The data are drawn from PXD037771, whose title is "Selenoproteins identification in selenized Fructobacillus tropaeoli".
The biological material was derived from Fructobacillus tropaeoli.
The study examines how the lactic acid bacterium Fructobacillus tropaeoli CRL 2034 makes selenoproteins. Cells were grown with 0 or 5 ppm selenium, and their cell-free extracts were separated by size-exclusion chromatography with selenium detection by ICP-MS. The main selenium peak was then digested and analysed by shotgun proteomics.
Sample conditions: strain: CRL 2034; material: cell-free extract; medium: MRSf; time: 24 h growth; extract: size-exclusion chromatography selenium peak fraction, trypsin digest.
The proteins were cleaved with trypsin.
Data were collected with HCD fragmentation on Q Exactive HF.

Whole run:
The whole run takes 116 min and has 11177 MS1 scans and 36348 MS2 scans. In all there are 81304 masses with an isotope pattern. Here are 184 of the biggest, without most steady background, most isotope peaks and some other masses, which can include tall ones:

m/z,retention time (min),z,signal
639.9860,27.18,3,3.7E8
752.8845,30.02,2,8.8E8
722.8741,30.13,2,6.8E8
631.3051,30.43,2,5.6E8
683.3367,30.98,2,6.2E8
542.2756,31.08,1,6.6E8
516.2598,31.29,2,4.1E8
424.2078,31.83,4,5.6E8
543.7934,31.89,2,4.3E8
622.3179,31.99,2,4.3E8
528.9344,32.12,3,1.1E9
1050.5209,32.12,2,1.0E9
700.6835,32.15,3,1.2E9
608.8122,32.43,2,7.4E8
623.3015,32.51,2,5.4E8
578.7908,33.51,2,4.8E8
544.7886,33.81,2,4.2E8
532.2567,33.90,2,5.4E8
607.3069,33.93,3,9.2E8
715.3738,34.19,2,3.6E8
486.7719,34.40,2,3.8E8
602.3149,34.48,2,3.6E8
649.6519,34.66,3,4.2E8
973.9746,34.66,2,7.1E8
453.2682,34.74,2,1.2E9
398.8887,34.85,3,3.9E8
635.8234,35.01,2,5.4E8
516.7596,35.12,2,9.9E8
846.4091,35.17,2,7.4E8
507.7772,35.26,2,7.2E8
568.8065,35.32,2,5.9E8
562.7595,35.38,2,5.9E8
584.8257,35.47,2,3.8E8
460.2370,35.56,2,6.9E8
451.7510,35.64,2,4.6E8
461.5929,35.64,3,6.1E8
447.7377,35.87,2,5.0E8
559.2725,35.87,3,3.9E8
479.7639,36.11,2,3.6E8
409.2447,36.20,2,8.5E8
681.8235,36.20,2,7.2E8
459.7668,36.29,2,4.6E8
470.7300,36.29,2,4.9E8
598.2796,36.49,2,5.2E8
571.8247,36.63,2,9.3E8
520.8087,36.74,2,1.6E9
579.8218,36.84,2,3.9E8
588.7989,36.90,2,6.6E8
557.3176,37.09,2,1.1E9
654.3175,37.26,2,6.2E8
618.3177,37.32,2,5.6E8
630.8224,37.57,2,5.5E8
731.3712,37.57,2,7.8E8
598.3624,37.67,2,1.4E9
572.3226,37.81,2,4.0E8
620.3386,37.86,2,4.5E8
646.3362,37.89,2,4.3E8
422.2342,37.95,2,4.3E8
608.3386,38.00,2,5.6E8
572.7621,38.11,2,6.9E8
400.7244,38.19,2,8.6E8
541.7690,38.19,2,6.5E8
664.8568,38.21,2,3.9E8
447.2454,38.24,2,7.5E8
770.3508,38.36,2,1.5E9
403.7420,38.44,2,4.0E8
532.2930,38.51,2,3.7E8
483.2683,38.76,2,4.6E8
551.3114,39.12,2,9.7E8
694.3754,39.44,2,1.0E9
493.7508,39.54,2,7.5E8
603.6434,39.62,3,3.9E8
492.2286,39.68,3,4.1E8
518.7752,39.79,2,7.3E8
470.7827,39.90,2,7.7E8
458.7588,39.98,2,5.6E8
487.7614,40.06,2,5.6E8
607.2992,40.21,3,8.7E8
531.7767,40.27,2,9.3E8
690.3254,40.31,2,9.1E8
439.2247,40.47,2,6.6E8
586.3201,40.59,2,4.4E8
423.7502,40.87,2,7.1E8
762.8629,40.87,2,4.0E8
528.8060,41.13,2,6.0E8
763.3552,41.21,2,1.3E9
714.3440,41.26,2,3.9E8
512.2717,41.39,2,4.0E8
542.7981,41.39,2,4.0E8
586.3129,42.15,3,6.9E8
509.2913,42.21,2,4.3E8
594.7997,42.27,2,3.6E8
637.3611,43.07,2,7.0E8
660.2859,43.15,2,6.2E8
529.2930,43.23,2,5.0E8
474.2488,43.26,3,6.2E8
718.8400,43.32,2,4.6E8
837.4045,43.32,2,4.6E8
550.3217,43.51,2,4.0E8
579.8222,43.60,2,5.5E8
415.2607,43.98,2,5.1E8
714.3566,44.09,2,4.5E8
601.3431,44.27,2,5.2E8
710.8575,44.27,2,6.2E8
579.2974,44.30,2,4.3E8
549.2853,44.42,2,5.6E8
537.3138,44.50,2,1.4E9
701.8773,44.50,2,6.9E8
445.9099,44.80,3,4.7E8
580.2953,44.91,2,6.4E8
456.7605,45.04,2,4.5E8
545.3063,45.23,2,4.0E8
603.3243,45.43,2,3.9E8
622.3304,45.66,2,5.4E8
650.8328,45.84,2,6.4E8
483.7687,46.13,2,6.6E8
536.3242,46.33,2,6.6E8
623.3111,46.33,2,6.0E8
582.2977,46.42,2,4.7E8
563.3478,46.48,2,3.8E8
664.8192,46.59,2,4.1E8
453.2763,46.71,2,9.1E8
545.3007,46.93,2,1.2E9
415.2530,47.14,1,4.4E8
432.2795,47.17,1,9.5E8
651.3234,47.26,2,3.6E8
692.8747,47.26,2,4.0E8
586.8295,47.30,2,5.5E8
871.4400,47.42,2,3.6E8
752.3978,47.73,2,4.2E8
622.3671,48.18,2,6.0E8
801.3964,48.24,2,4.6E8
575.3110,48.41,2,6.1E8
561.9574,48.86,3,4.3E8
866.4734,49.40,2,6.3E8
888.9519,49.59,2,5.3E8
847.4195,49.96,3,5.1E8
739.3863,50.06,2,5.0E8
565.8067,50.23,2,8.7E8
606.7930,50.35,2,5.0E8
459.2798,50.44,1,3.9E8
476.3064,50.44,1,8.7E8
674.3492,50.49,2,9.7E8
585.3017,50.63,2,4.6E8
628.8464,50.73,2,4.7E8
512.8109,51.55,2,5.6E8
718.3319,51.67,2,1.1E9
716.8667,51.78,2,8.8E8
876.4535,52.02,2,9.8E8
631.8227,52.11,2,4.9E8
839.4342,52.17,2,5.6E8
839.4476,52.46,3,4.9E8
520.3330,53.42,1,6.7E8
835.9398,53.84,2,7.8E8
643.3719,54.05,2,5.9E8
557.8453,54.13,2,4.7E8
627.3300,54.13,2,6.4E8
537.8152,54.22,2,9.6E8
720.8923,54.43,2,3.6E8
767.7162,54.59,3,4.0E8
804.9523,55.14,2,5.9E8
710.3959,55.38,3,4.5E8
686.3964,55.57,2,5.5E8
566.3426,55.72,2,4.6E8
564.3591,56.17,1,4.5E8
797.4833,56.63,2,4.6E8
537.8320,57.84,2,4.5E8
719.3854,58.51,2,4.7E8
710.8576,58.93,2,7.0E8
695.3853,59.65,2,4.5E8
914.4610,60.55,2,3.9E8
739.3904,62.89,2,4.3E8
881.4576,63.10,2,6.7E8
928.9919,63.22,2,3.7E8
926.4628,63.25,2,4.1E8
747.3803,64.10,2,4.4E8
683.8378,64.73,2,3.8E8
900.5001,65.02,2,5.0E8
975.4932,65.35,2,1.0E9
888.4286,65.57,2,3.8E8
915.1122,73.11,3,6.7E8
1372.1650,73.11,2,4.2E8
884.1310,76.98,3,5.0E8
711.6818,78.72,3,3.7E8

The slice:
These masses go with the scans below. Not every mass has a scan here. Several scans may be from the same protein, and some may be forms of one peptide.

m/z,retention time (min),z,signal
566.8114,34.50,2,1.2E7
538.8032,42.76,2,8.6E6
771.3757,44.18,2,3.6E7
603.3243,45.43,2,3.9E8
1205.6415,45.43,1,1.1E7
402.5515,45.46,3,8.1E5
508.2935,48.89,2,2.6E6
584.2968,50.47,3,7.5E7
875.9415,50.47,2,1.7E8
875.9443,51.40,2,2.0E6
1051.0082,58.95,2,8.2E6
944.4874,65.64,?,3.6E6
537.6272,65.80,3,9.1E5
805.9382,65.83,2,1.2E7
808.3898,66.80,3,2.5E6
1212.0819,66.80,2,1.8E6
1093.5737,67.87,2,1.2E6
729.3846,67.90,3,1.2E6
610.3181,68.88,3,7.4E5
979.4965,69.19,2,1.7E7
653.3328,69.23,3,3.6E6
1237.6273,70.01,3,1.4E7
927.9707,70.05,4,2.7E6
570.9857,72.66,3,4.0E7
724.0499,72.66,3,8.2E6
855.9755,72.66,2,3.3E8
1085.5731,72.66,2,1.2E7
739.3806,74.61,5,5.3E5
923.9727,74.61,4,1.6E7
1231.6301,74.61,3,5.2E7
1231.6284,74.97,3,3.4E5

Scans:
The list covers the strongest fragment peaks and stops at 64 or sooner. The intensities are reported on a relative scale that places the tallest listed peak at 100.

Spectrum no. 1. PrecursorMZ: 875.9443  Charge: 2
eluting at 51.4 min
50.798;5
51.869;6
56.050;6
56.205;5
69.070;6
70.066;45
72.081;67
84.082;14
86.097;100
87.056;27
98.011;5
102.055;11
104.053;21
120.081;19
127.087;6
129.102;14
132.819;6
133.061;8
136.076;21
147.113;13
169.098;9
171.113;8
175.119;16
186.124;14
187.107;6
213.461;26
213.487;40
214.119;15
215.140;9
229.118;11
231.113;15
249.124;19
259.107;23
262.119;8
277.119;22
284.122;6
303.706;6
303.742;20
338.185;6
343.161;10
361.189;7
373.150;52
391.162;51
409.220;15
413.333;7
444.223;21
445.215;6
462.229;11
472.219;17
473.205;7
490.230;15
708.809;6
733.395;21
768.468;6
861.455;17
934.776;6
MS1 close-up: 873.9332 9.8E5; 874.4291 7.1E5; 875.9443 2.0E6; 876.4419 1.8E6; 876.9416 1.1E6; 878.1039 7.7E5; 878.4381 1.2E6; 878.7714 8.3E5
Leading candidate: EFNVEATVGAPQVAYR - 0.99
Fragment matches: immonium V = 72.081, b3-H2O = 373.150, b3 = 391.162, immonium P = 70.066, immonium N = 87.056, b2-H2O = 259.107, b2 = 277.119, immonium Y = 136.076, y6 = 733.395, a2 = 249.124, immonium F = 120.081, b4-H2O = 472.219, y8 = 861.455, y1 = 175.119, b4 = 490.230, NV internal = 214.119, y3 = 409.220, NV-CO internal = 186.124, a1 = 102.055, VE internal = 229.118, NVE internal = 343.161, AP internal = 169.098, VA internal = 171.113, FN internal = 262.119, b4-NH3 = 473.205, FNV internal = 361.189, y2 = 338.185

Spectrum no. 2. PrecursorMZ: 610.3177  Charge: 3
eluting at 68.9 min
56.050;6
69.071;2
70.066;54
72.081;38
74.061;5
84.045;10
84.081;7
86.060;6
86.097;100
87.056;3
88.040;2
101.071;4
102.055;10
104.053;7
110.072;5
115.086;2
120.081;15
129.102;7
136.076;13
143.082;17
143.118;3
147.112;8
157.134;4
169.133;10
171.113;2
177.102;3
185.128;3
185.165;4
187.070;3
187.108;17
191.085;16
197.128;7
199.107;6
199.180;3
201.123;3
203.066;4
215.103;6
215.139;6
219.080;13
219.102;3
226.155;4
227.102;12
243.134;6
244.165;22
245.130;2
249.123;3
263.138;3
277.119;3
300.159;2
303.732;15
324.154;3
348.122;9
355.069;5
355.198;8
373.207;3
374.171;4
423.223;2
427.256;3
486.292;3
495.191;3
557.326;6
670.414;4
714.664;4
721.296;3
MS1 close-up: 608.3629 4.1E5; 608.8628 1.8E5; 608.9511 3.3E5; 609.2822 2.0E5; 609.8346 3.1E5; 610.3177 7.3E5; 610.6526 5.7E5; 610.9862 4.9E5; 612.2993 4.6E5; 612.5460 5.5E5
Leading candidate: SMEFPEPVIELAIEPK - 0.99
Fragment matches: immonium L/I = 86.097, immonium P = 70.066, immonium V = 72.081, y2 = 244.165, y3^2 = 187.108, a2 = 191.085, immonium F = 120.081, b2 = 219.080, PE internal = 227.102, immonium E = 102.055, PV-CO internal = 169.133, immonium E-H2O = 84.045, b3 = 348.122, y3-H2O = 355.198, y1 = 147.112, y1-H2O = 129.102, PV internal = 197.128, immonium M = 104.053, immonium K-NH3 = 84.081, IE-CO internal = 215.139, PE-CO internal = 199.107, IE internal = 243.134, y5 = 557.326, y1^2 = 74.061, y6 = 670.414, y2-H2O = 226.155, LA-CO internal = 157.134, EFP internal = 374.171, y3 = 373.207, LA internal = 185.128, b4 = 495.191, EF-CO internal = 249.123, PEP internal = 324.154, y4 = 486.292, EF internal = 277.119, IELA internal = 427.256, PEPV internal = 423.223, FP internal = 245.130

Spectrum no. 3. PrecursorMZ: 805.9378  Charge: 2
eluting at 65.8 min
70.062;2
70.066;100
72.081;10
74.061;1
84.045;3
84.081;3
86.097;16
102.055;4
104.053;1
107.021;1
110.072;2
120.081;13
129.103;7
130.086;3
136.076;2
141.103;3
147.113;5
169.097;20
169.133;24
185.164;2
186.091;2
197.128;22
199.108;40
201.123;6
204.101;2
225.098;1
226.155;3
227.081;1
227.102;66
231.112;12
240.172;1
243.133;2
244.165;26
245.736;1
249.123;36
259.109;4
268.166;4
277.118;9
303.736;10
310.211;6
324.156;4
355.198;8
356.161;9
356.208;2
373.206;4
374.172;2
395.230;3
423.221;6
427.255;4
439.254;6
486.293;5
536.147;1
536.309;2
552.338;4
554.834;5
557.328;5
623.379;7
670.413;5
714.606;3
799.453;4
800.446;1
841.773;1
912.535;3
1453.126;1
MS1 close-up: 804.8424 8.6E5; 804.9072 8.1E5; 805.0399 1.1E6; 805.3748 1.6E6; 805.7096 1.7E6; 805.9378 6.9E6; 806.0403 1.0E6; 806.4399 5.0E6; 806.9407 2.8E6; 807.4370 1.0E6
Against scan 2, the neutral mass is about 218.07 Da lighter. The peaks in common include that scan's y1, y2, y3, y4, y5 and y6. Moved by the same mass: that scan's b4 to 277.118 (b2 here).
Leading candidate: EFPEPVIELAIEPK - 0.99
Fragment matches: immonium P = 70.066, PE internal = 227.102, PE-CO internal = 199.108, a2 = 249.123, y2 = 244.165, PV-CO internal = 169.133, PV internal = 197.128, immonium L/I = 86.097, immonium F = 120.081, immonium V = 72.081, b2 = 277.118, b3-H2O = 356.161, y3-H2O = 355.198, y1-H2O = 129.103, PVIELA internal = 623.379, PEPV internal = 423.221, PVI internal = 310.211, EPVI internal = 439.254, y1 = 147.113, y5 = 557.328, y10^2 = 554.834, y6 = 670.413, y4 = 486.293, PEP internal = 324.156, IELA internal = 427.255, b2-H2O = 259.109, a1 = 102.055, y3 = 373.206, PVIEL internal = 552.338, y7 = 799.453, immonium E-H2O = 84.045, y8 = 912.535, immonium K-NH3 = 84.081, y2-H2O = 226.155, y1-NH3 = 130.086, PEPVI internal = 536.309, b3 = 374.172, IE internal = 243.133

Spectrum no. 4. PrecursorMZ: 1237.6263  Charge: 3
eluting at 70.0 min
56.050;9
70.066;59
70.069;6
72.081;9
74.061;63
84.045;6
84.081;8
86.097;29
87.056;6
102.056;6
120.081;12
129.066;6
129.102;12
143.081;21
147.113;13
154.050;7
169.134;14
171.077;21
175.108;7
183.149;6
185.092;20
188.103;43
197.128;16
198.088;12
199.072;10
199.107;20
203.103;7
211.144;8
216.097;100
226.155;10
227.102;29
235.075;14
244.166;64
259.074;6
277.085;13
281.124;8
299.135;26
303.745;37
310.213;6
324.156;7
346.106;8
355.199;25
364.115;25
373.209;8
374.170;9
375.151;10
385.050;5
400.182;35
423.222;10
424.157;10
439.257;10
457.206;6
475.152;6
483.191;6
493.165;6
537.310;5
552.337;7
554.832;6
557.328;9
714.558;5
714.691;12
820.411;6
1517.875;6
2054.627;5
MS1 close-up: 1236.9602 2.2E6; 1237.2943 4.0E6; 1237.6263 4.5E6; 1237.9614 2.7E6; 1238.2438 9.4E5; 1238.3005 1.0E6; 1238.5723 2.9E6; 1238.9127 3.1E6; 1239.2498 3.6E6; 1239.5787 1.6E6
Leading candidate: NTTTGDSLTAVDHPLVLESM(ox)EFPEPVIELAIEPK as its M+2 isotope - 0.60
Fragment matches: b2 = 216.097, y2 = 244.166, y1^2 = 74.061, immonium P = 70.066, a2 = 188.103, b4-H2O = 400.182, immonium L/I = 86.097, PE internal = 227.102, b3-H2O = 299.135, y3-H2O = 355.199, ESM(ox) internal = 364.115, PE-CO internal = 199.107, TT-H2O internal = 185.092, PV internal = 197.128, SM(ox) internal = 235.075, PV-CO internal = 169.134, y1 = 147.113, M(ox)E internal = 277.085, y1-H2O = 129.102, immonium F = 120.081, b2-H2O = 198.088, b2-NH3 = 199.072, TTGD internal = 375.151, y2-H2O = 226.155, EPVI internal = 439.257, PEPV internal = 423.222, M(ox)EF internal = 424.157, EFP internal = 374.170, immonium V = 72.081, y5 = 557.328, y3 = 373.209, PL internal = 211.144, ESM(ox)-H2O internal = 346.106, immonium K-NH3 = 84.081, TT internal = 203.103, PEP internal = 324.156, TT-CO internal = 175.108, PLVLE internal = 552.337, M(ox)E-H2O internal = 259.074, immonium E = 102.056, immonium E-H2O = 84.045, PL-CO internal = 183.149, b5-H2O = 457.206, a1 = 87.056, y10^2 = 554.832, PLV internal = 310.213

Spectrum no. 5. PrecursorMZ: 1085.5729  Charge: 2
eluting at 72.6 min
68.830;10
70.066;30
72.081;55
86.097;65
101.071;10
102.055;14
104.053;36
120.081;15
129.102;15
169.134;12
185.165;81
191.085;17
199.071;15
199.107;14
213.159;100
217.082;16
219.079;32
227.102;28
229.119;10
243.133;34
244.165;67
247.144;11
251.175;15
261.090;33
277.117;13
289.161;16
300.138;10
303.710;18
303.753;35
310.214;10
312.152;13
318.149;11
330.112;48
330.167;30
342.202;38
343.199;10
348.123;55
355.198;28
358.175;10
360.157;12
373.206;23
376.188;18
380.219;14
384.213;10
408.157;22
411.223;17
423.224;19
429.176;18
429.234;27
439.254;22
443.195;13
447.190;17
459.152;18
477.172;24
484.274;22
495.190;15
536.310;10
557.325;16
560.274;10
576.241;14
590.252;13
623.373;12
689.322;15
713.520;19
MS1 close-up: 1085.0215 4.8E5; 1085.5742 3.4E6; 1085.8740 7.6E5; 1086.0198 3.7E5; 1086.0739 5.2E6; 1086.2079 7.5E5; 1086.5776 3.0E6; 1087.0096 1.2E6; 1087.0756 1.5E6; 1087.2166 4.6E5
Relative to scan 2, this peptide measures about 341.20 Da heavier. Shared peaks include scan 2's y2, y3 and y5. Shifted by that mass: scan 2's b2 to 560.274 (b5 here), b3 to 689.322 (b6 here).
Leading candidate: VLESMEFPEPVIELAIEPK - 0.80
Fragment matches: b2 = 213.159, a2 = 185.165, y2 = 244.165, immonium L/I = 86.097, ESM internal = 348.123, immonium V = 72.081, ESM-H2O internal = 330.112, b3 = 342.202, immonium M = 104.053, LE internal = 243.133, ME internal = 261.090, SM internal = 219.079, LES internal = 330.167, immonium P = 70.066, PE internal = 227.102, y3-H2O = 355.198, b4 = 429.234, y3 = 373.206, EPVI internal = 439.254, MEF internal = 408.157, PEPV internal = 423.224, b4-H2O = 411.223, SM-CO internal = 191.085, y5 = 557.325, ES internal = 217.082, SMEF internal = 495.190, y1-H2O = 129.102, b6 = 689.322, immonium F = 120.081, ES-H2O internal = 199.071, immonium E = 102.055, PE-CO internal = 199.107, EF internal = 277.117, LES-H2O internal = 312.152, PVIELA internal = 623.373, b5 = 560.274, PEPVI internal = 536.310, PVI internal = 310.214

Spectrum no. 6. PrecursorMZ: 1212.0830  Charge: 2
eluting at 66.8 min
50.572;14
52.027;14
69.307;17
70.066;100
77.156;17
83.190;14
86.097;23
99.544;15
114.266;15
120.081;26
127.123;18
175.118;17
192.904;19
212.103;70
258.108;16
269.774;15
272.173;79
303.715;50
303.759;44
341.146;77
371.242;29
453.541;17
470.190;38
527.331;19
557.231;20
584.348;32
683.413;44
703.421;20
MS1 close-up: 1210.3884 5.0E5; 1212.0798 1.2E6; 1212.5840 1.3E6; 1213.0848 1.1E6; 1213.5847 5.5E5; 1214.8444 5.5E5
Leading candidate: FSPNEEGAGFEFEDAIVGGVVPR - 0.85
Fragment matches: immonium P = 70.066, y2 = 272.173, PNE internal = 341.146, PN internal = 212.103, y7 = 683.413, PNEE internal = 470.190, y6 = 584.348, y3 = 371.242, immonium F = 120.081, immonium L/I = 86.097, b5-H2O = 557.231, y5 = 527.331, y1 = 175.118, EGA internal = 258.108

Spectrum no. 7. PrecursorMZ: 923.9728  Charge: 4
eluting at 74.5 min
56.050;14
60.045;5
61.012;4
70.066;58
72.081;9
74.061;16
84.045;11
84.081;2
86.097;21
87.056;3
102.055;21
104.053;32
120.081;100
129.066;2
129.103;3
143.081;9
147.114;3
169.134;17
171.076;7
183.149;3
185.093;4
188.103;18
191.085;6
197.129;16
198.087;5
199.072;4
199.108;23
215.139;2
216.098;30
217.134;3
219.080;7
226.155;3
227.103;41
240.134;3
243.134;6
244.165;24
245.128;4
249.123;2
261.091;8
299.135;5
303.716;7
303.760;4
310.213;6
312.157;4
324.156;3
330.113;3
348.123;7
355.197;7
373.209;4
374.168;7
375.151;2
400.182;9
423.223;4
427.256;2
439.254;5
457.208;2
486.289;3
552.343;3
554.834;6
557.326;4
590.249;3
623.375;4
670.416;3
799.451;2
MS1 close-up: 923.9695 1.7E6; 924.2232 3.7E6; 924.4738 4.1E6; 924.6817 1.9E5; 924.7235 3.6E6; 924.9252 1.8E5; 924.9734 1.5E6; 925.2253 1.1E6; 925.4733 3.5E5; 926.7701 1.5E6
Relative to scan 2, this peptide measures about 1863.93 Da heavier. The peaks in common include scan 2's y1, y1^2, y2, y3, y4, y5 and y6.
Leading candidate: NTTTGDSLTAVDHPLVLESMEFPEPVIELAIEPK - 0.90
Fragment matches: immonium F = 120.081, immonium P = 70.066, PE internal = 227.103, immonium M = 104.053, b2 = 216.098, y2 = 244.165, PE-CO internal = 199.108, immonium L/I = 86.097, immonium E = 102.055, a2 = 188.103, PV-CO internal = 169.134, PV internal = 197.129, y1^2 = 74.061, immonium E-H2O = 84.045, b4-H2O = 400.182, immonium V = 72.081, ME internal = 261.091, EFP internal = 374.168, y3-H2O = 355.197, SM internal = 219.080, ESM internal = 348.123, y10^2 = 554.834, SM-CO internal = 191.085, LE internal = 243.134, PLV internal = 310.213, EPVI internal = 439.254, immonium S = 60.045, b3-H2O = 299.135, b2-H2O = 198.087, y5 = 557.326, FP internal = 245.128, b2-NH3 = 199.072, PEPV internal = 423.223, y3 = 373.209, PVIELA internal = 623.375, y4 = 486.289, y1-H2O = 129.103, PEP internal = 324.156, y2-H2O = 226.155, a1 = 87.056, y6 = 670.416, FP-CO internal = 217.134, ESM-H2O internal = 330.113, y1 = 147.114, PLVLE internal = 552.343, b6 = 590.249, TTGD internal = 375.151, immonium K-NH3 = 84.081, b5-H2O = 457.208, y7 = 799.451, LT internal = 215.139, IELA internal = 427.256

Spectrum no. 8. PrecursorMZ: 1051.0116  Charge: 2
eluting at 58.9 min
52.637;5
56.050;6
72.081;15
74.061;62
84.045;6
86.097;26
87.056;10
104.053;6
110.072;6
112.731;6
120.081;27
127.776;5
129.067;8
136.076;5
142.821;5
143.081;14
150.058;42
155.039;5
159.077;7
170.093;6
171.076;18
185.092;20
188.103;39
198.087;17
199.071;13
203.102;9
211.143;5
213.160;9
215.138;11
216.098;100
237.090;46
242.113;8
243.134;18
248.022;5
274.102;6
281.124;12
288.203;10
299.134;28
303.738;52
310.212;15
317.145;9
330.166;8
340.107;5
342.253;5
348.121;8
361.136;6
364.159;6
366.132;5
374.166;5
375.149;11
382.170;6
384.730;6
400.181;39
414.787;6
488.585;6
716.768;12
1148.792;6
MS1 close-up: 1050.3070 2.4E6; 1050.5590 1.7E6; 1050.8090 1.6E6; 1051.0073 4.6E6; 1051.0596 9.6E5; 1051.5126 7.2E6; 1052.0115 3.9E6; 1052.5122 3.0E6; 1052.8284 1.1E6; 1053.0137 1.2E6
Leading candidate: NTTTGDSLTAVDHPLVLESM - 0.80
Fragment matches: b2 = 216.098, immonium T = 74.061, y2 = 237.090, y1 = 150.058, a2 = 188.103, b4-H2O = 400.181, b3-H2O = 299.134, immonium L/I = 86.097, TT-H2O internal = 185.092, LE internal = 243.134, b2-H2O = 198.087, PLV internal = 310.212, immonium V = 72.081, b2-NH3 = 199.071, TTGD internal = 375.149, LT internal = 215.138, a1 = 87.056, b3 = 317.145, TT internal = 203.102, LV internal = 213.160, y3-H2O = 348.121, LES internal = 330.166, TG internal = 159.077, immonium E-H2O = 84.045, immonium H = 110.072, immonium M = 104.053, TGD internal = 274.102, TGDS internal = 361.136, PL internal = 211.143, y3 = 366.132

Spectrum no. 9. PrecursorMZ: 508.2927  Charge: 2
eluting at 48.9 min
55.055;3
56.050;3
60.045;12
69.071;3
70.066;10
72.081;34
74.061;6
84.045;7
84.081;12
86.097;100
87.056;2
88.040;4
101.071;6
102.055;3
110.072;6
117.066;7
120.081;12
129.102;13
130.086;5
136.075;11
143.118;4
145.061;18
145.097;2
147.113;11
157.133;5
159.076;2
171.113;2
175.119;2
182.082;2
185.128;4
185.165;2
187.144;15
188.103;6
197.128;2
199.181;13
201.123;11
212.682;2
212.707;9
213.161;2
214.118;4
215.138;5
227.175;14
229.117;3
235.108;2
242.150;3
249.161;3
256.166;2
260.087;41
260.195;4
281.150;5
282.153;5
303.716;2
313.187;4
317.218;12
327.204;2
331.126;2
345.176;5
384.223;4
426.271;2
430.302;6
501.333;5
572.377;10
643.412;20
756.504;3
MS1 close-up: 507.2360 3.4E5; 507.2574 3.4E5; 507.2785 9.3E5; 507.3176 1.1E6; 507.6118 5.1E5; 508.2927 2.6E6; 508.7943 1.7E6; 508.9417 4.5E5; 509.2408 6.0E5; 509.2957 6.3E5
Leading candidate: SGDIAAAIGLK - 0.99
Fragment matches: immonium L/I = 86.097, b3 = 260.087, y7 = 643.412, b2 = 145.061, y1-H2O = 129.102, a1 = 60.045, immonium K-NH3 = 84.081, y3 = 317.218, DI-CO internal = 201.123, y1 = 147.113, y6 = 572.377, a2 = 117.066, y4 = 430.302, IA-CO internal = 157.133, y1-NH3 = 130.086, y2 = 260.195, IG-CO internal = 143.118, AAA internal = 214.118, immonium D = 88.040, AAIG internal = 313.187, IA internal = 185.128, DI internal = 229.117, AIG internal = 242.150, y8 = 756.504, IAA internal = 256.166, IG internal = 171.113, IAAA internal = 327.204

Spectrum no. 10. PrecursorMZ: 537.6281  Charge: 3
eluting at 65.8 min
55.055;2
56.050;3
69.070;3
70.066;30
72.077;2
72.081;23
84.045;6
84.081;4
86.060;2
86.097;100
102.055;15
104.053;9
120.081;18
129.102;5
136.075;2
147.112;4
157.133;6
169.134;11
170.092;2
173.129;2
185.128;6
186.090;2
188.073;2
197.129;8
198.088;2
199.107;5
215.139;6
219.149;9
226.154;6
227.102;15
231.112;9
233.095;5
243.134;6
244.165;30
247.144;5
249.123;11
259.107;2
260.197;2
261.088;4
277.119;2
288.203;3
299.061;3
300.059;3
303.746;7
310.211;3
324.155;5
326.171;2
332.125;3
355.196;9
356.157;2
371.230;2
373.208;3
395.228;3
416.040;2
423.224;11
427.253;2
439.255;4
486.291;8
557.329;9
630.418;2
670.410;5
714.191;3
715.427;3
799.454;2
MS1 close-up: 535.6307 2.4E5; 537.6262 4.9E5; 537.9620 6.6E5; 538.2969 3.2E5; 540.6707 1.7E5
Same neutral mass as scan 3, at another charge and at about the same time. Recurring here: scan 3's b2, y1, y2, y3, y4, y5, y6 and y7.
Leading candidate: EFPEPVIELAIEPK - 0.99
Fragment matches: immonium L/I = 86.097, y2 = 244.165, immonium P = 70.066, immonium V = 72.081, immonium F = 120.081, PE internal = 227.102, a1 = 102.055, PV-CO internal = 169.134, a2 = 249.123, PEPV internal = 423.224, y5 = 557.329, y3-H2O = 355.196, PV internal = 197.129, y4 = 486.291, IE-CO internal = 215.139, immonium E-H2O = 84.045, LA internal = 185.128, IE internal = 243.134, LA-CO internal = 157.133, y2-H2O = 226.154, PEP internal = 324.155, y1-H2O = 129.102, PE-CO internal = 199.107, y6 = 670.410, y1 = 147.112, EPVI internal = 439.255, immonium K-NH3 = 84.081, y3 = 373.208, PVI internal = 310.211, y7 = 799.454, b2-H2O = 259.107, IELA internal = 427.253, b3-H2O = 356.157, b2 = 277.119, EPV internal = 326.171

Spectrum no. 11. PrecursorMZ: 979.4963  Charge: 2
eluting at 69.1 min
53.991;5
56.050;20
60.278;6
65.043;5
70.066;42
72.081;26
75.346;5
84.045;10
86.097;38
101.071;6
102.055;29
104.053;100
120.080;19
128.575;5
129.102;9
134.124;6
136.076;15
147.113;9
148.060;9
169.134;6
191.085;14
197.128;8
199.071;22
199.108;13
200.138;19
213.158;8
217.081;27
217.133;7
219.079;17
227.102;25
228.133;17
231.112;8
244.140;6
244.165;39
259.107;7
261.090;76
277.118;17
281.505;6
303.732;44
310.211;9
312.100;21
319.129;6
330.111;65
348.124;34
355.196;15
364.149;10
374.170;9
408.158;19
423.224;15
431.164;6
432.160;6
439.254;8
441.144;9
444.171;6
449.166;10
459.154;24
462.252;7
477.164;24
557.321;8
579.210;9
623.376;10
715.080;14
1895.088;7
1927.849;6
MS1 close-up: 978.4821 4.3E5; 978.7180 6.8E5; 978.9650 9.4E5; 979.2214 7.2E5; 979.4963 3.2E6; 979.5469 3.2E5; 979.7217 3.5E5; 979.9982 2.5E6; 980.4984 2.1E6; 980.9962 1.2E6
Compared with scan 2, this peptide measures about 129.05 Da heavier. Recurring here: that scan's y1, y2 and y5. Shifted by that mass: that scan's b2 to 348.124 (b3 here), b3 to 477.164 (b4 here).
Leading candidate: ESMEFPEPVIELAIEPK - 0.80
Fragment matches: immonium M = 104.053, ME internal = 261.090, b3-H2O = 330.111, immonium P = 70.066, y2 = 244.165, immonium L/I = 86.097, b3 = 348.124, a1 = 102.055, b2 = 217.081, immonium V = 72.081, PE internal = 227.102, b4 = 477.164, b4-H2O = 459.154, b2-H2O = 199.071, MEF internal = 408.158, immonium F = 120.080, SM internal = 219.079, EF internal = 277.118, y3-H2O = 355.196, PEPV internal = 423.224, SM-CO internal = 191.085, PE-CO internal = 199.108, immonium E-H2O = 84.045, PVIELA internal = 623.376, a4 = 449.166, EFP internal = 374.170, y1 = 147.113, y1-H2O = 129.102, PVI internal = 310.211, PV internal = 197.128, EPVI internal = 439.254, VI internal = 213.158, y5 = 557.321, EF-H2O internal = 259.107, PV-CO internal = 169.134

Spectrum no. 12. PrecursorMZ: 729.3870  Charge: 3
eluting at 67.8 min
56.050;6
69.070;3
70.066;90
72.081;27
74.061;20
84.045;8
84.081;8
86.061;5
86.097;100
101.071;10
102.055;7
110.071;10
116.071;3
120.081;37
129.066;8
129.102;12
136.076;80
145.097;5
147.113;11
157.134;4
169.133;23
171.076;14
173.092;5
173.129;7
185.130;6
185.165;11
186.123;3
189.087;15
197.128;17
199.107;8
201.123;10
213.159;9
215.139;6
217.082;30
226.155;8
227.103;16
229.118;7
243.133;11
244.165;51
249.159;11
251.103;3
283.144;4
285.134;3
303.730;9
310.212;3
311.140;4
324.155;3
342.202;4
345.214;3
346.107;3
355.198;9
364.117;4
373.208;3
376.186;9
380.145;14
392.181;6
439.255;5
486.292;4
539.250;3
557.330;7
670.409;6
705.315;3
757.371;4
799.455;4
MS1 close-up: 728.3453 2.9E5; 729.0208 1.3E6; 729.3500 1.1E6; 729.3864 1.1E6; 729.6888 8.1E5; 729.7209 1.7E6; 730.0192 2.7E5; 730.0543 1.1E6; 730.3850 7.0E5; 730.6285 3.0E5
Compared with scan 2, the neutral mass is about 357.21 Da heavier. The peaks in common include that scan's y1, y1^2, y2, y3, y4, y5 and y6. Moved by the same mass: that scan's b3 to 705.315 (b6 here).
Leading candidate: VLESM(ox)EFPEPVIELAIEPK - 0.90
Fragment matches: immonium L/I = 86.097, immonium P = 70.066, y2 = 244.165, immonium F = 120.081, ES internal = 217.082, immonium V = 72.081, PV-CO internal = 169.133, y1^2 = 74.061, PV internal = 197.128, PE internal = 227.103, ES-CO internal = 189.087, y1-H2O = 129.102, a2 = 185.165, y1 = 147.113, LE internal = 243.133, y3-H2O = 355.198, b2 = 213.159, immonium K-NH3 = 84.081, y2-H2O = 226.155, immonium E-H2O = 84.045, PE-CO internal = 199.107, y5 = 557.330, immonium E = 102.055, LE-CO internal = 215.139, LA internal = 185.130, y6 = 670.409, EPVI internal = 439.255, y7 = 799.455, y4 = 486.292, LA-CO internal = 157.134, ESM(ox) internal = 364.117, b3 = 342.202, b6 = 705.315, y3 = 373.208, PVI internal = 310.212, PEP internal = 324.155, ESM(ox)-H2O internal = 346.107

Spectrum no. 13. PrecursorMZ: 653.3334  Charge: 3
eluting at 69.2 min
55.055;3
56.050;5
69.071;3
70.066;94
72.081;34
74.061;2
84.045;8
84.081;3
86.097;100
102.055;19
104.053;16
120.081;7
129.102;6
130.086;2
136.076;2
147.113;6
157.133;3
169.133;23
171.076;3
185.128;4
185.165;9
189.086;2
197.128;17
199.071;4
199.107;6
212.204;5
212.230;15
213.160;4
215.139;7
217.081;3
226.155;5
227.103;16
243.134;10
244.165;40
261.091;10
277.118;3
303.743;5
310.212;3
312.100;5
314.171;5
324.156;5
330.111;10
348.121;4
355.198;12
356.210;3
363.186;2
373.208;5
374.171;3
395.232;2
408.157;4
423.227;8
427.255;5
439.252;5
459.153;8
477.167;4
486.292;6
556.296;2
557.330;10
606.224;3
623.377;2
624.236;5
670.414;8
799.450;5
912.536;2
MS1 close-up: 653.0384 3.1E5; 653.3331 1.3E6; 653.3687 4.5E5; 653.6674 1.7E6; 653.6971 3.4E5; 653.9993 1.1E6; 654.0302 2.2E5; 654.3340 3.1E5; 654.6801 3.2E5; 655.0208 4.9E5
Relative to scan 2, the neutral mass is about 129.05 Da heavier. The peaks in common include scan 2's y1, y1^2, y2, y3, y4, y5 and y6. Moved by the same mass: scan 2's b2 to 348.121 (b3 here), b3 to 477.167 (b4 here), b4 to 624.236 (b5 here).
Leading candidate: ESMEFPEPVIELAIEPK - 0.99
Fragment matches: immonium L/I = 86.097, immonium P = 70.066, y2 = 244.165, immonium V = 72.081, PV-CO internal = 169.133, a1 = 102.055, PV internal = 197.128, PE internal = 227.103, immonium M = 104.053, y3-H2O = 355.198, ME internal = 261.091, b3-H2O = 330.111, y5 = 557.330, IE internal = 243.134, VI-CO internal = 185.165, b4-H2O = 459.153, immonium E-H2O = 84.045, PEPV internal = 423.227, y6 = 670.414, immonium F = 120.081, IE-CO internal = 215.139, y1 = 147.113, y1-H2O = 129.102, PE-CO internal = 199.107, y4 = 486.292, EPVI internal = 439.252, y3 = 373.208, IELA internal = 427.255, b5 = 624.236, ELA internal = 314.171, y7 = 799.450, y2-H2O = 226.155, PEP internal = 324.156, b2-H2O = 199.071, b3 = 348.121, LA internal = 185.128, b4 = 477.167, VI internal = 213.160, MEF internal = 408.157, b5-H2O = 606.224, EFP internal = 374.171, PVI internal = 310.212, immonium K-NH3 = 84.081, LA-CO internal = 157.133, b2 = 217.081, EF internal = 277.118, a2 = 189.086, y1^2 = 74.061, PVIELA internal = 623.377, y1-NH3 = 130.086, y8 = 912.536

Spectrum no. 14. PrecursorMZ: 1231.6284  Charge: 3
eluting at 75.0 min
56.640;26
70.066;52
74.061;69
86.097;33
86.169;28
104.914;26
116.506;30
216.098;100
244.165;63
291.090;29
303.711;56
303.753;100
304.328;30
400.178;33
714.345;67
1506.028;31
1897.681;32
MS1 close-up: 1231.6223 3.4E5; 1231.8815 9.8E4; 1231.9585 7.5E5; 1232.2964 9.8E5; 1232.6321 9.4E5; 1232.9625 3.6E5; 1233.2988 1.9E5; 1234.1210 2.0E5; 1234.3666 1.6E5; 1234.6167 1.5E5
The same neutral mass as scan 7, at another charge and at about the same time. The peaks in common include scan 7's b2, y1^2 and y2.
Leading candidate: NTTTGDSLTAVDHPLVLESMEFPEPVIELAIEPK - 0.60
Fragment matches: b2 = 216.098, y1^2 = 74.061, y2 = 244.165, immonium P = 70.066, immonium L/I = 86.097, b4-H2O = 400.178

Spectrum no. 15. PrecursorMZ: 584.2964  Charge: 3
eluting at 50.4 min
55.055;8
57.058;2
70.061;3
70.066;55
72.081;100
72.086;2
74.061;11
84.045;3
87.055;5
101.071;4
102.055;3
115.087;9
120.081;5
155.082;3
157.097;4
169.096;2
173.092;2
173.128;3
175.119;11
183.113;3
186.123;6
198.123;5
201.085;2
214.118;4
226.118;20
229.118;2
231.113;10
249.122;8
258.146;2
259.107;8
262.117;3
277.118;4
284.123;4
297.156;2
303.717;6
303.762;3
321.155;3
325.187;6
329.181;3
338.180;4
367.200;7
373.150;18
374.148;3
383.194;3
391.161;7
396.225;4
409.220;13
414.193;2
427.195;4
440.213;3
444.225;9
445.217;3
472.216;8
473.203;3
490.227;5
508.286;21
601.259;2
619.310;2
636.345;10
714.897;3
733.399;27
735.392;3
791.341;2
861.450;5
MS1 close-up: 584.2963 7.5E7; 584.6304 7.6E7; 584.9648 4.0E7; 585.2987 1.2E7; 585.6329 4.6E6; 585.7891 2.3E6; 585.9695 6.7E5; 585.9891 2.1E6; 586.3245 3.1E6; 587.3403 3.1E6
The same neutral mass as scan 1, in a different charge state. Recurring here: scan 1's b2, b3, b4, y1, y2, y3, y6 and y8.
Leading candidate: EFNVEATVGAPQVAYR - 0.99
Fragment matches: immonium V = 72.081, immonium P = 70.066, y6 = 733.399, y4 = 508.286, PQ internal = 226.118, b3-H2O = 373.150, y3 = 409.220, y1 = 175.119, immonium T = 74.061, y5 = 636.345, a2 = 249.122, b4-H2O = 472.216, b2-H2O = 259.107, y6^2 = 367.200, b3 = 391.161, PQV internal = 325.187, NV-CO internal = 186.123, immonium N = 87.055, PQ-CO internal = 198.123, immonium F = 120.081, b4 = 490.227, y8 = 861.450, immonium Q = 101.071, y2 = 338.180, b2 = 277.118, APQV internal = 396.225, VG internal = 157.097, NV internal = 214.118, b4-NH3 = 473.203, y2-NH3 = 321.155, immonium E-H2O = 84.045, a1 = 102.055, AT-H2O internal = 155.082, FN internal = 262.117, ATVG internal = 329.181, VE internal = 229.118, y5-NH3 = 619.310, TVG internal = 258.146, b5-H2O = 601.259, AP internal = 169.096, EA internal = 201.085, AT internal = 173.092, APQ internal = 297.156

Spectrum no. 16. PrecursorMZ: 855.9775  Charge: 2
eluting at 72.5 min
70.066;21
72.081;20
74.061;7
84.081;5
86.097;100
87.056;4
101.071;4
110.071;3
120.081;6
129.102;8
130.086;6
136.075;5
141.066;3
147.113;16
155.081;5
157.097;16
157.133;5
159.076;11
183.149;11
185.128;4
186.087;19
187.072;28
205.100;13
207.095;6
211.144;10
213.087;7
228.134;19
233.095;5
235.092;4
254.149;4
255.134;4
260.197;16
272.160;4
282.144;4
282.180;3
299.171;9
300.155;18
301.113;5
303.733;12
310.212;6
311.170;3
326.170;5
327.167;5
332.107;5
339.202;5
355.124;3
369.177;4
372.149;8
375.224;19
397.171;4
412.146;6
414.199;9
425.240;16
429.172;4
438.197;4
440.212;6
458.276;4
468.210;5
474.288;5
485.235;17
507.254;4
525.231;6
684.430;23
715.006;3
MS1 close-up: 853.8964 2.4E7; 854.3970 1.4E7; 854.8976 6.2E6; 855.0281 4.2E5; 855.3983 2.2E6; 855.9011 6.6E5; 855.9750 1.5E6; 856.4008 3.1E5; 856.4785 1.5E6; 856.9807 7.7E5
Leading candidate: DALNAGPLAGFPLVDLK - 0.99
Fragment matches: immonium L/I = 86.097, b2 = 187.072, y6 = 684.430, immonium P = 70.066, immonium V = 72.081, LN internal = 228.134, NA internal = 186.087, y3 = 375.224, b3 = 300.155, b5 = 485.235, y2 = 260.197, y1 = 147.113, PLVD internal = 425.240, PL-CO internal = 183.149, a2 = 159.076, PL internal = 211.144, b4 = 414.199, ALN internal = 299.171, y1-H2O = 129.102, immonium F = 120.081, y1-NH3 = 130.086, PLV internal = 310.212, b6-NH3 = 525.231, immonium K-NH3 = 84.081, y4 = 474.288, GP internal = 155.081, AGPL internal = 339.202, b5-NH3 = 468.210, AL-CO internal = 157.133, b4-NH3 = 397.171, immonium N = 87.056, a3 = 272.160, b3-H2O = 282.144, AL internal = 185.128, PLA internal = 282.180

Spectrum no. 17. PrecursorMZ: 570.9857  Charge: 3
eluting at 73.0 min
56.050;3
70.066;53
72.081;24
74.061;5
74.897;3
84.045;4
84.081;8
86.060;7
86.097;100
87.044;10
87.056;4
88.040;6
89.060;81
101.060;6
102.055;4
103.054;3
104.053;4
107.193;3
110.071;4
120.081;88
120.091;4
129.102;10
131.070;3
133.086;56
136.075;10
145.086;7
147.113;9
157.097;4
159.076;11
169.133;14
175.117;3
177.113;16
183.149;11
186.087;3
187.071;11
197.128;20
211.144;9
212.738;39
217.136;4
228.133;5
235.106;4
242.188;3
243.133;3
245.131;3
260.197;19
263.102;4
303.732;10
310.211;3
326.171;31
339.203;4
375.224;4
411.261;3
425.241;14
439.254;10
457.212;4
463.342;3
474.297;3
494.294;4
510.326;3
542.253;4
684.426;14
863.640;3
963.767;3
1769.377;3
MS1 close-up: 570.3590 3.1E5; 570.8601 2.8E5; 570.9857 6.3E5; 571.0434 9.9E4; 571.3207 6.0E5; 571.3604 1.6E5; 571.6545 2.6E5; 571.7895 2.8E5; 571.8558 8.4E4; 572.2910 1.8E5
Same neutral mass as scan 16, in a different charge state. Shared peaks include scan 16's b2, y1, y2, y3, y4 and y6.
Leading candidate: DALNAGPLAGFPLVDLK - 0.90
Fragment matches: immonium L/I = 86.097, immonium F = 120.081, immonium P = 70.066, immonium V = 72.081, y2 = 260.197, PLVD internal = 425.241, y6 = 684.426, a2 = 159.076, b2 = 187.071, PL-CO internal = 183.149, y1-H2O = 129.102, PL internal = 211.144, y1 = 147.113, immonium K-NH3 = 84.081, a1 = 88.040, y1^2 = 74.061, LN internal = 228.133, AGPL internal = 339.203, y3 = 375.224, immonium N = 87.056, b6 = 542.253, y4 = 474.297, y2-H2O = 242.188, PLV internal = 310.211, NA internal = 186.087

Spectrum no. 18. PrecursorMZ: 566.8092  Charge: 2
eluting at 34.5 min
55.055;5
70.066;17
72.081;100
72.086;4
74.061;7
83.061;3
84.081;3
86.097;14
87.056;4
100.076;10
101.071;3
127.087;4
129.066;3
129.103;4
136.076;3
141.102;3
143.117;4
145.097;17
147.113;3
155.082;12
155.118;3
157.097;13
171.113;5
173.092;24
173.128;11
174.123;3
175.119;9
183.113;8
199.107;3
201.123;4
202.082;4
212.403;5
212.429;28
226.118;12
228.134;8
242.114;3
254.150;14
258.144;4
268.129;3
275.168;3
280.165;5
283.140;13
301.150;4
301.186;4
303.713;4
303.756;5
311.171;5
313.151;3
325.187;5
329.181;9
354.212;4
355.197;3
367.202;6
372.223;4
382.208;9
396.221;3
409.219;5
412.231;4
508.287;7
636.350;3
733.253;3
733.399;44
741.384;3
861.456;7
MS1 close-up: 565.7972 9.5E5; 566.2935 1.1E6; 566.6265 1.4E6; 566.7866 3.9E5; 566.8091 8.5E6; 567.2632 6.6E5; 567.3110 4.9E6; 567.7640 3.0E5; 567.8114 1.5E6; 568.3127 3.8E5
Against scan 15, the neutral mass is about 618.26 Da lighter. Recurring here: that scan's y1, y3, y4, y5, y6, y6^2 and y8.
Leading candidate: ATVGAPQVAYR - 0.99
Fragment matches: immonium V = 72.081, y6 = 733.399, b2 = 173.092, immonium P = 70.066, a2 = 145.097, b3-H2O = 254.150, VG internal = 157.097, b2-H2O = 155.082, PQ internal = 226.118, TV-CO internal = 173.128, y1 = 175.119, b5-H2O = 382.208, b4 = 329.181, QV internal = 228.134, TV-H2O internal = 183.113, y8 = 861.456, immonium T = 74.061, y4 = 508.287, y6^2 = 367.202, b4-H2O = 311.171, VA internal = 171.113, PQV internal = 325.187, y3 = 409.219, TV internal = 201.123, VG-CO internal = 129.103, TVG internal = 258.144, a4 = 301.186, VA-CO internal = 143.117, immonium Y = 136.076, y5 = 636.350, immonium Q = 101.071, APQV internal = 396.221, GA internal = 129.066

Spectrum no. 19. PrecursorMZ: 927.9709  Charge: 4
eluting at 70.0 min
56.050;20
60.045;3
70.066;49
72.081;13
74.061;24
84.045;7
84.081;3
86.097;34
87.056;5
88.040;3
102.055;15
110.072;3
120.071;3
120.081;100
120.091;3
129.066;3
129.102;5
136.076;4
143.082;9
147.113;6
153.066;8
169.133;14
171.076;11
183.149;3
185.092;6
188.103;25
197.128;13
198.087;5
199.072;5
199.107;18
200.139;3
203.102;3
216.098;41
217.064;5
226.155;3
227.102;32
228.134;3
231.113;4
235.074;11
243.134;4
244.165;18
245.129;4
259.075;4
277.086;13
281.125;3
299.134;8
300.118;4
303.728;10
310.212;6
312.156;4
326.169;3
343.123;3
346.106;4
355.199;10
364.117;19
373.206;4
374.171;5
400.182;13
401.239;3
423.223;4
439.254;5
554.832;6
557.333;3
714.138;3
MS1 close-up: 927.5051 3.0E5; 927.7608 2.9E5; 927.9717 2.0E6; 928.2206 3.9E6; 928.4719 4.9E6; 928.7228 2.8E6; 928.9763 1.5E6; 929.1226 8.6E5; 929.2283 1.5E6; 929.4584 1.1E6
Relative to scan 7, this peptide measures about 15.99 Da heavier. Shared peaks include scan 7's b2, y1, y1^2, y2, y3, y5 and y10^2.
Leading candidate: NTTTGDSLTAVDHPLVLESM(ox)EFPEPVIELAIEPK - 0.60
Fragment matches: immonium F = 120.081, immonium P = 70.066, b2 = 216.098, immonium L/I = 86.097, PE internal = 227.102, a2 = 188.103, y1^2 = 74.061, ESM(ox) internal = 364.117, PE-CO internal = 199.107, y2 = 244.165, immonium E = 102.055, PV-CO internal = 169.133, PV internal = 197.128, M(ox)E internal = 277.086, b4-H2O = 400.182, immonium V = 72.081, SM(ox) internal = 235.074, y3-H2O = 355.199, b3-H2O = 299.134, immonium E-H2O = 84.045, TT-H2O internal = 185.092, PLV internal = 310.212, y10^2 = 554.832, y1 = 147.113, b2-NH3 = 199.072, EPVI internal = 439.254, y1-H2O = 129.102, EFP internal = 374.171, a1 = 87.056, b2-H2O = 198.087, SM(ox)-H2O internal = 217.064, PEPV internal = 423.223, y3 = 373.206, ESM(ox)-H2O internal = 346.106, M(ox)E-H2O internal = 259.075, b3-NH3 = 300.118, FP internal = 245.129, LE internal = 243.134, immonium D = 88.040, immonium S = 60.045, y2-H2O = 226.155, immonium H = 110.072, TT internal = 203.102, y5 = 557.333, EPV internal = 326.169, immonium K-NH3 = 84.081

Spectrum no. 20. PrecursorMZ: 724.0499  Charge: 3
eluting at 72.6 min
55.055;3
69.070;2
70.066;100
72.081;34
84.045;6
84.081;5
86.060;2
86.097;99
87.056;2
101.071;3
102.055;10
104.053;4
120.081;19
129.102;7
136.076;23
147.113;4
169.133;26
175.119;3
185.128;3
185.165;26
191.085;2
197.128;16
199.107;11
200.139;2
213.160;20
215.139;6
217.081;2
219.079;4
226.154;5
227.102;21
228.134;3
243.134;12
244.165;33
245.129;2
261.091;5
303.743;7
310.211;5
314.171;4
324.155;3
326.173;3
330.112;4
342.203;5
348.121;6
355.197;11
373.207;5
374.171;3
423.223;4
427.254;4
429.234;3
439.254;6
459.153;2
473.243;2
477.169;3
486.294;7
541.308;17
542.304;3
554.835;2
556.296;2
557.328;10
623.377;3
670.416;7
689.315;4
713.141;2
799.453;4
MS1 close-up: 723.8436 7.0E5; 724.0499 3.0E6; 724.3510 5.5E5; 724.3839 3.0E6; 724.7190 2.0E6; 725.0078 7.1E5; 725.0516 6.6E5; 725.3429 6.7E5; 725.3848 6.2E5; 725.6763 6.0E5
Relative to scan 12, the neutral mass is about 16.01 Da lighter. The peaks in common include scan 12's b3, y1, y2, y3, y4, y5, y6 and y7. Moved by the same mass: scan 12's b6 to 689.315.
Leading candidate: VLESMEFPEPVIELAIEPK - 0.99
Fragment matches: immonium P = 70.066, immonium L/I = 86.097, immonium V = 72.081, y2 = 244.165, a2 = 185.165, PV-CO internal = 169.133, PE internal = 227.102, b2 = 213.160, immonium F = 120.081, PV internal = 197.128, LE internal = 243.134, PE-CO internal = 199.107, y3-H2O = 355.197, y5 = 557.328, immonium E = 102.055, y4 = 486.294, y6 = 670.416, y1-H2O = 129.102, EPVI internal = 439.254, ESM internal = 348.121, immonium E-H2O = 84.045, LE-CO internal = 215.139, PVI internal = 310.211, y2-H2O = 226.154, b3 = 342.203, y3 = 373.207, immonium K-NH3 = 84.081, ME internal = 261.091, immonium M = 104.053, b6 = 689.315, y7 = 799.453, y1 = 147.113, ESM-H2O internal = 330.112, SM internal = 219.079, IELA internal = 427.254, ELA internal = 314.171, PEPV internal = 423.223, LA internal = 185.128, EPV internal = 326.173, EFP internal = 374.171, PVIELA internal = 623.377, PEP internal = 324.155, b4 = 429.234, y10^2 = 554.835, SM-CO internal = 191.085, FP internal = 245.129, ES internal = 217.081

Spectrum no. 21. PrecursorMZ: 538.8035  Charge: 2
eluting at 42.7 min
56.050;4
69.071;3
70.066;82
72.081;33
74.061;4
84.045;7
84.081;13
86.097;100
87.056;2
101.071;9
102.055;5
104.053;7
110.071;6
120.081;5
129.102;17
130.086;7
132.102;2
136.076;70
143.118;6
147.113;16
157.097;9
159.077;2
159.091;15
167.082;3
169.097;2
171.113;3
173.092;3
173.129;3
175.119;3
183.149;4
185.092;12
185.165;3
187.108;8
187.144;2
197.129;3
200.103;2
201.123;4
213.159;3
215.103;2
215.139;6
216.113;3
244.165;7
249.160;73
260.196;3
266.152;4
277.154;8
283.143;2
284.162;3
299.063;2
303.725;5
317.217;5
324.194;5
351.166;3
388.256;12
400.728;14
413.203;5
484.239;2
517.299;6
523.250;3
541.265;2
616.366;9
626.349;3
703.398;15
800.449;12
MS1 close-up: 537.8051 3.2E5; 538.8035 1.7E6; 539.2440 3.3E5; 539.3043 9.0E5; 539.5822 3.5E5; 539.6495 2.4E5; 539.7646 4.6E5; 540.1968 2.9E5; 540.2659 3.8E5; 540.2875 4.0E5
Leading candidate: YIPSVEAGLK - 0.99
Fragment matches: immonium L/I = 86.097, immonium P = 70.066, a2 = 249.160, immonium Y = 136.076, immonium V = 72.081, y1-H2O = 129.102, y1 = 147.113, y7 = 703.398, y8^2 = 400.728, immonium K-NH3 = 84.081, y4 = 388.256, y8 = 800.449, PS internal = 185.092, PS-CO internal = 157.097, y6 = 616.366, SV internal = 187.108, b2 = 277.154, y1-NH3 = 130.086, immonium E-H2O = 84.045, GL-CO internal = 143.118, y5 = 517.299, immonium E = 102.055, y3 = 317.217, PSVE internal = 413.203, PSV-H2O internal = 266.152, y2 = 260.196, GL internal = 171.113, PSV internal = 284.162, PS-H2O internal = 167.082, PSVEA internal = 484.239, SV-H2O internal = 169.097

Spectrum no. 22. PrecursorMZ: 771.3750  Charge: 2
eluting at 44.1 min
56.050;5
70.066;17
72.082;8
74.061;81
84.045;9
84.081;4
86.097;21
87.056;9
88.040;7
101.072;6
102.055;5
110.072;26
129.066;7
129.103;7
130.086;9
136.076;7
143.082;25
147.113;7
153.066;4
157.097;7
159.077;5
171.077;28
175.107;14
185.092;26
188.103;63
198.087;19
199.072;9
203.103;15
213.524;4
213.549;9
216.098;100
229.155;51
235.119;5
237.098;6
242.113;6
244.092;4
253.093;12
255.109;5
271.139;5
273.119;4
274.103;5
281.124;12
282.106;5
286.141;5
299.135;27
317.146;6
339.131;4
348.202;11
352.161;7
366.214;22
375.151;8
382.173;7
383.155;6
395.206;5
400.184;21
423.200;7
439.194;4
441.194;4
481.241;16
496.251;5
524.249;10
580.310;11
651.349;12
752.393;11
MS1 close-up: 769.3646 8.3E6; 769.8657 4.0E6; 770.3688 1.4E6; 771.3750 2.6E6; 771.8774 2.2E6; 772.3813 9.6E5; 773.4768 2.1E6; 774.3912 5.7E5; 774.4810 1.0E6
Leading candidate: NTTTGDSLTAVDHPL - 0.99
Fragment matches: b2 = 216.098, immonium T = 74.061, a2 = 188.103, y2 = 229.155, b3-H2O = 299.135, TT-H2O internal = 185.092, immonium H = 110.072, y3 = 366.214, b4-H2O = 400.184, immonium L/I = 86.097, b2-H2O = 198.087, immonium P = 70.066, y4 = 481.241, TT internal = 203.103, TT-CO internal = 175.107, DH internal = 253.093, y6 = 651.349, y5 = 580.310, y7 = 752.393, y3-H2O = 348.202, a1 = 87.056, b2-NH3 = 199.072, immonium V = 72.082, TTGD internal = 375.151, VDH internal = 352.161, immonium D = 88.040, AVDH internal = 423.200, b3 = 317.146, AVD internal = 286.141, TG internal = 159.077, HP internal = 235.119, TGD internal = 274.103

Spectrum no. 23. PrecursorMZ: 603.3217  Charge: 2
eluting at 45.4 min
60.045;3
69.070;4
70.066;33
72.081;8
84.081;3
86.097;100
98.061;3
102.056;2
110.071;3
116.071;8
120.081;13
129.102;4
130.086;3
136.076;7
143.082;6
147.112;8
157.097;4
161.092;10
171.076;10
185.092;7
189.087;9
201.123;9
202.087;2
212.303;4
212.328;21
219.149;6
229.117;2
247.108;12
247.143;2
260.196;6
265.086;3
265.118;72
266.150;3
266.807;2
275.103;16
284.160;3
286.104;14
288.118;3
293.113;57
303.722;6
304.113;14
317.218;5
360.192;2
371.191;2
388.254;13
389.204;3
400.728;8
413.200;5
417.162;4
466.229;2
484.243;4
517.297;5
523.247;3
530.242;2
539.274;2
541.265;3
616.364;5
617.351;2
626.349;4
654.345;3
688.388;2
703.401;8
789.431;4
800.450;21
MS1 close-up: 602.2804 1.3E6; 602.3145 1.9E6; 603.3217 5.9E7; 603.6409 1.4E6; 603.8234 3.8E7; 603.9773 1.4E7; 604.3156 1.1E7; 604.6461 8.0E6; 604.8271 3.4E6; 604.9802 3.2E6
Relative to scan 21, the neutral mass is about 129.04 Da heavier. The peaks in common include that scan's y2, y3, y4, y5, y6, y7, y8 and y8^2.
Leading candidate: EYIPSVEAGLK - 0.99
Fragment matches: immonium L/I = 86.097, a2 = 265.118, b2 = 293.113, immonium P = 70.066, y8 = 800.450, b2-H2O = 275.103, y4 = 388.254, VE-CO internal = 201.123, immonium V = 72.081, y1 = 147.112, y7 = 703.401, y8^2 = 400.728, immonium Y = 136.076, PS internal = 185.092, y2 = 260.196, y6 = 616.364, PSVE internal = 413.200, y3 = 317.218, y5 = 517.297, PSVEA internal = 484.243, y1-H2O = 129.102, PS-CO internal = 157.097, PSV internal = 284.160, PSV-H2O internal = 266.150, y1-NH3 = 130.086, immonium S = 60.045, immonium K-NH3 = 84.081, EAGL internal = 371.191, VE internal = 229.117, a1 = 102.056

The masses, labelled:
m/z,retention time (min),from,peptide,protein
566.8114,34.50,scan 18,ATVGAPQVAYR,fusA
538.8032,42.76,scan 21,YIPSVEAGLK,fusA
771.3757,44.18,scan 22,NTTTGDSLTAVDHPL,fusA
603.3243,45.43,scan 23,EYIPSVEAGLK,fusA
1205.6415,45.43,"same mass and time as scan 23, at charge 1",EYIPSVEAGLK,fusA
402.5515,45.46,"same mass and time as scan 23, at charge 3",EYIPSVEAGLK,fusA
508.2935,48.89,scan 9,SGDIAAAIGLK,fusA
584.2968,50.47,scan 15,EFNVEATVGAPQVAYR,fusA
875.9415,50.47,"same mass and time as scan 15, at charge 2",EFNVEATVGAPQVAYR,fusA
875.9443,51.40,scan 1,EFNVEATVGAPQVAYR,fusA
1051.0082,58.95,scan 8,NTTTGDSLTAVDHPLVLESM (uncertain),"fusA, if the peptide is right"
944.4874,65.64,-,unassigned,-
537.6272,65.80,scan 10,EFPEPVIELAIEPK,fusA
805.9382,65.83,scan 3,EFPEPVIELAIEPK,fusA
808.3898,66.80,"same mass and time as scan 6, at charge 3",FSPNEEGAGFEFEDAIVGGVVPR,fusA
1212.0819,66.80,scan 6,FSPNEEGAGFEFEDAIVGGVVPR,fusA
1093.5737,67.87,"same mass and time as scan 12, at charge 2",VLESM(ox)EFPEPVIELAIEPK,fusA
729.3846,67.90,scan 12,VLESM(ox)EFPEPVIELAIEPK,fusA
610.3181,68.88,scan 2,SMEFPEPVIELAIEPK,fusA
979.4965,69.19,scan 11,ESMEFPEPVIELAIEPK (uncertain),"fusA, if the peptide is right"
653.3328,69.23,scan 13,ESMEFPEPVIELAIEPK,fusA
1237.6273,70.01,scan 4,NTTTGDSLTAVDHPLVLESM(ox)EFPEPVIELAIEPK as its M+2 isotope (uncertain),"fusA, if the peptide is right"
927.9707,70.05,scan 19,NTTTGDSLTAVDHPLVLESM(ox)EFPEPVIELAIEPK (uncertain),"fusA, if the peptide is right"
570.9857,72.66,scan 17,DALNAGPLAGFPLVDLK,fusA
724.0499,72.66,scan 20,VLESMEFPEPVIELAIEPK,fusA
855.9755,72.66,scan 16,DALNAGPLAGFPLVDLK,fusA
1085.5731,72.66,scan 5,VLESMEFPEPVIELAIEPK (uncertain),"fusA, if the peptide is right"
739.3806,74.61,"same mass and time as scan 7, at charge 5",NTTTGDSLTAVDHPLVLESMEFPEPVIELAIEPK,fusA
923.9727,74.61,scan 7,NTTTGDSLTAVDHPLVLESMEFPEPVIELAIEPK,fusA
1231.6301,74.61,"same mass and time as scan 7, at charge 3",NTTTGDSLTAVDHPLVLESMEFPEPVIELAIEPK,fusA
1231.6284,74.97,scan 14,NTTTGDSLTAVDHPLVLESMEFPEPVIELAIEPK (uncertain),"fusA, if the peptide is right"

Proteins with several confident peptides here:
- Scans 1, 2, 3, 6, 7, 9, 10, 12, 13, 15, 16, 17, 18, 20, 21, 22 and 23: 13 peptides of Elongation factor G (fusA, A0A3F3HA15). These scans cover residues 380-424, 477-492 and 522-572 of its 703 residues. Scans 4, 5, 8, 11, 14 and 19 may belong here too.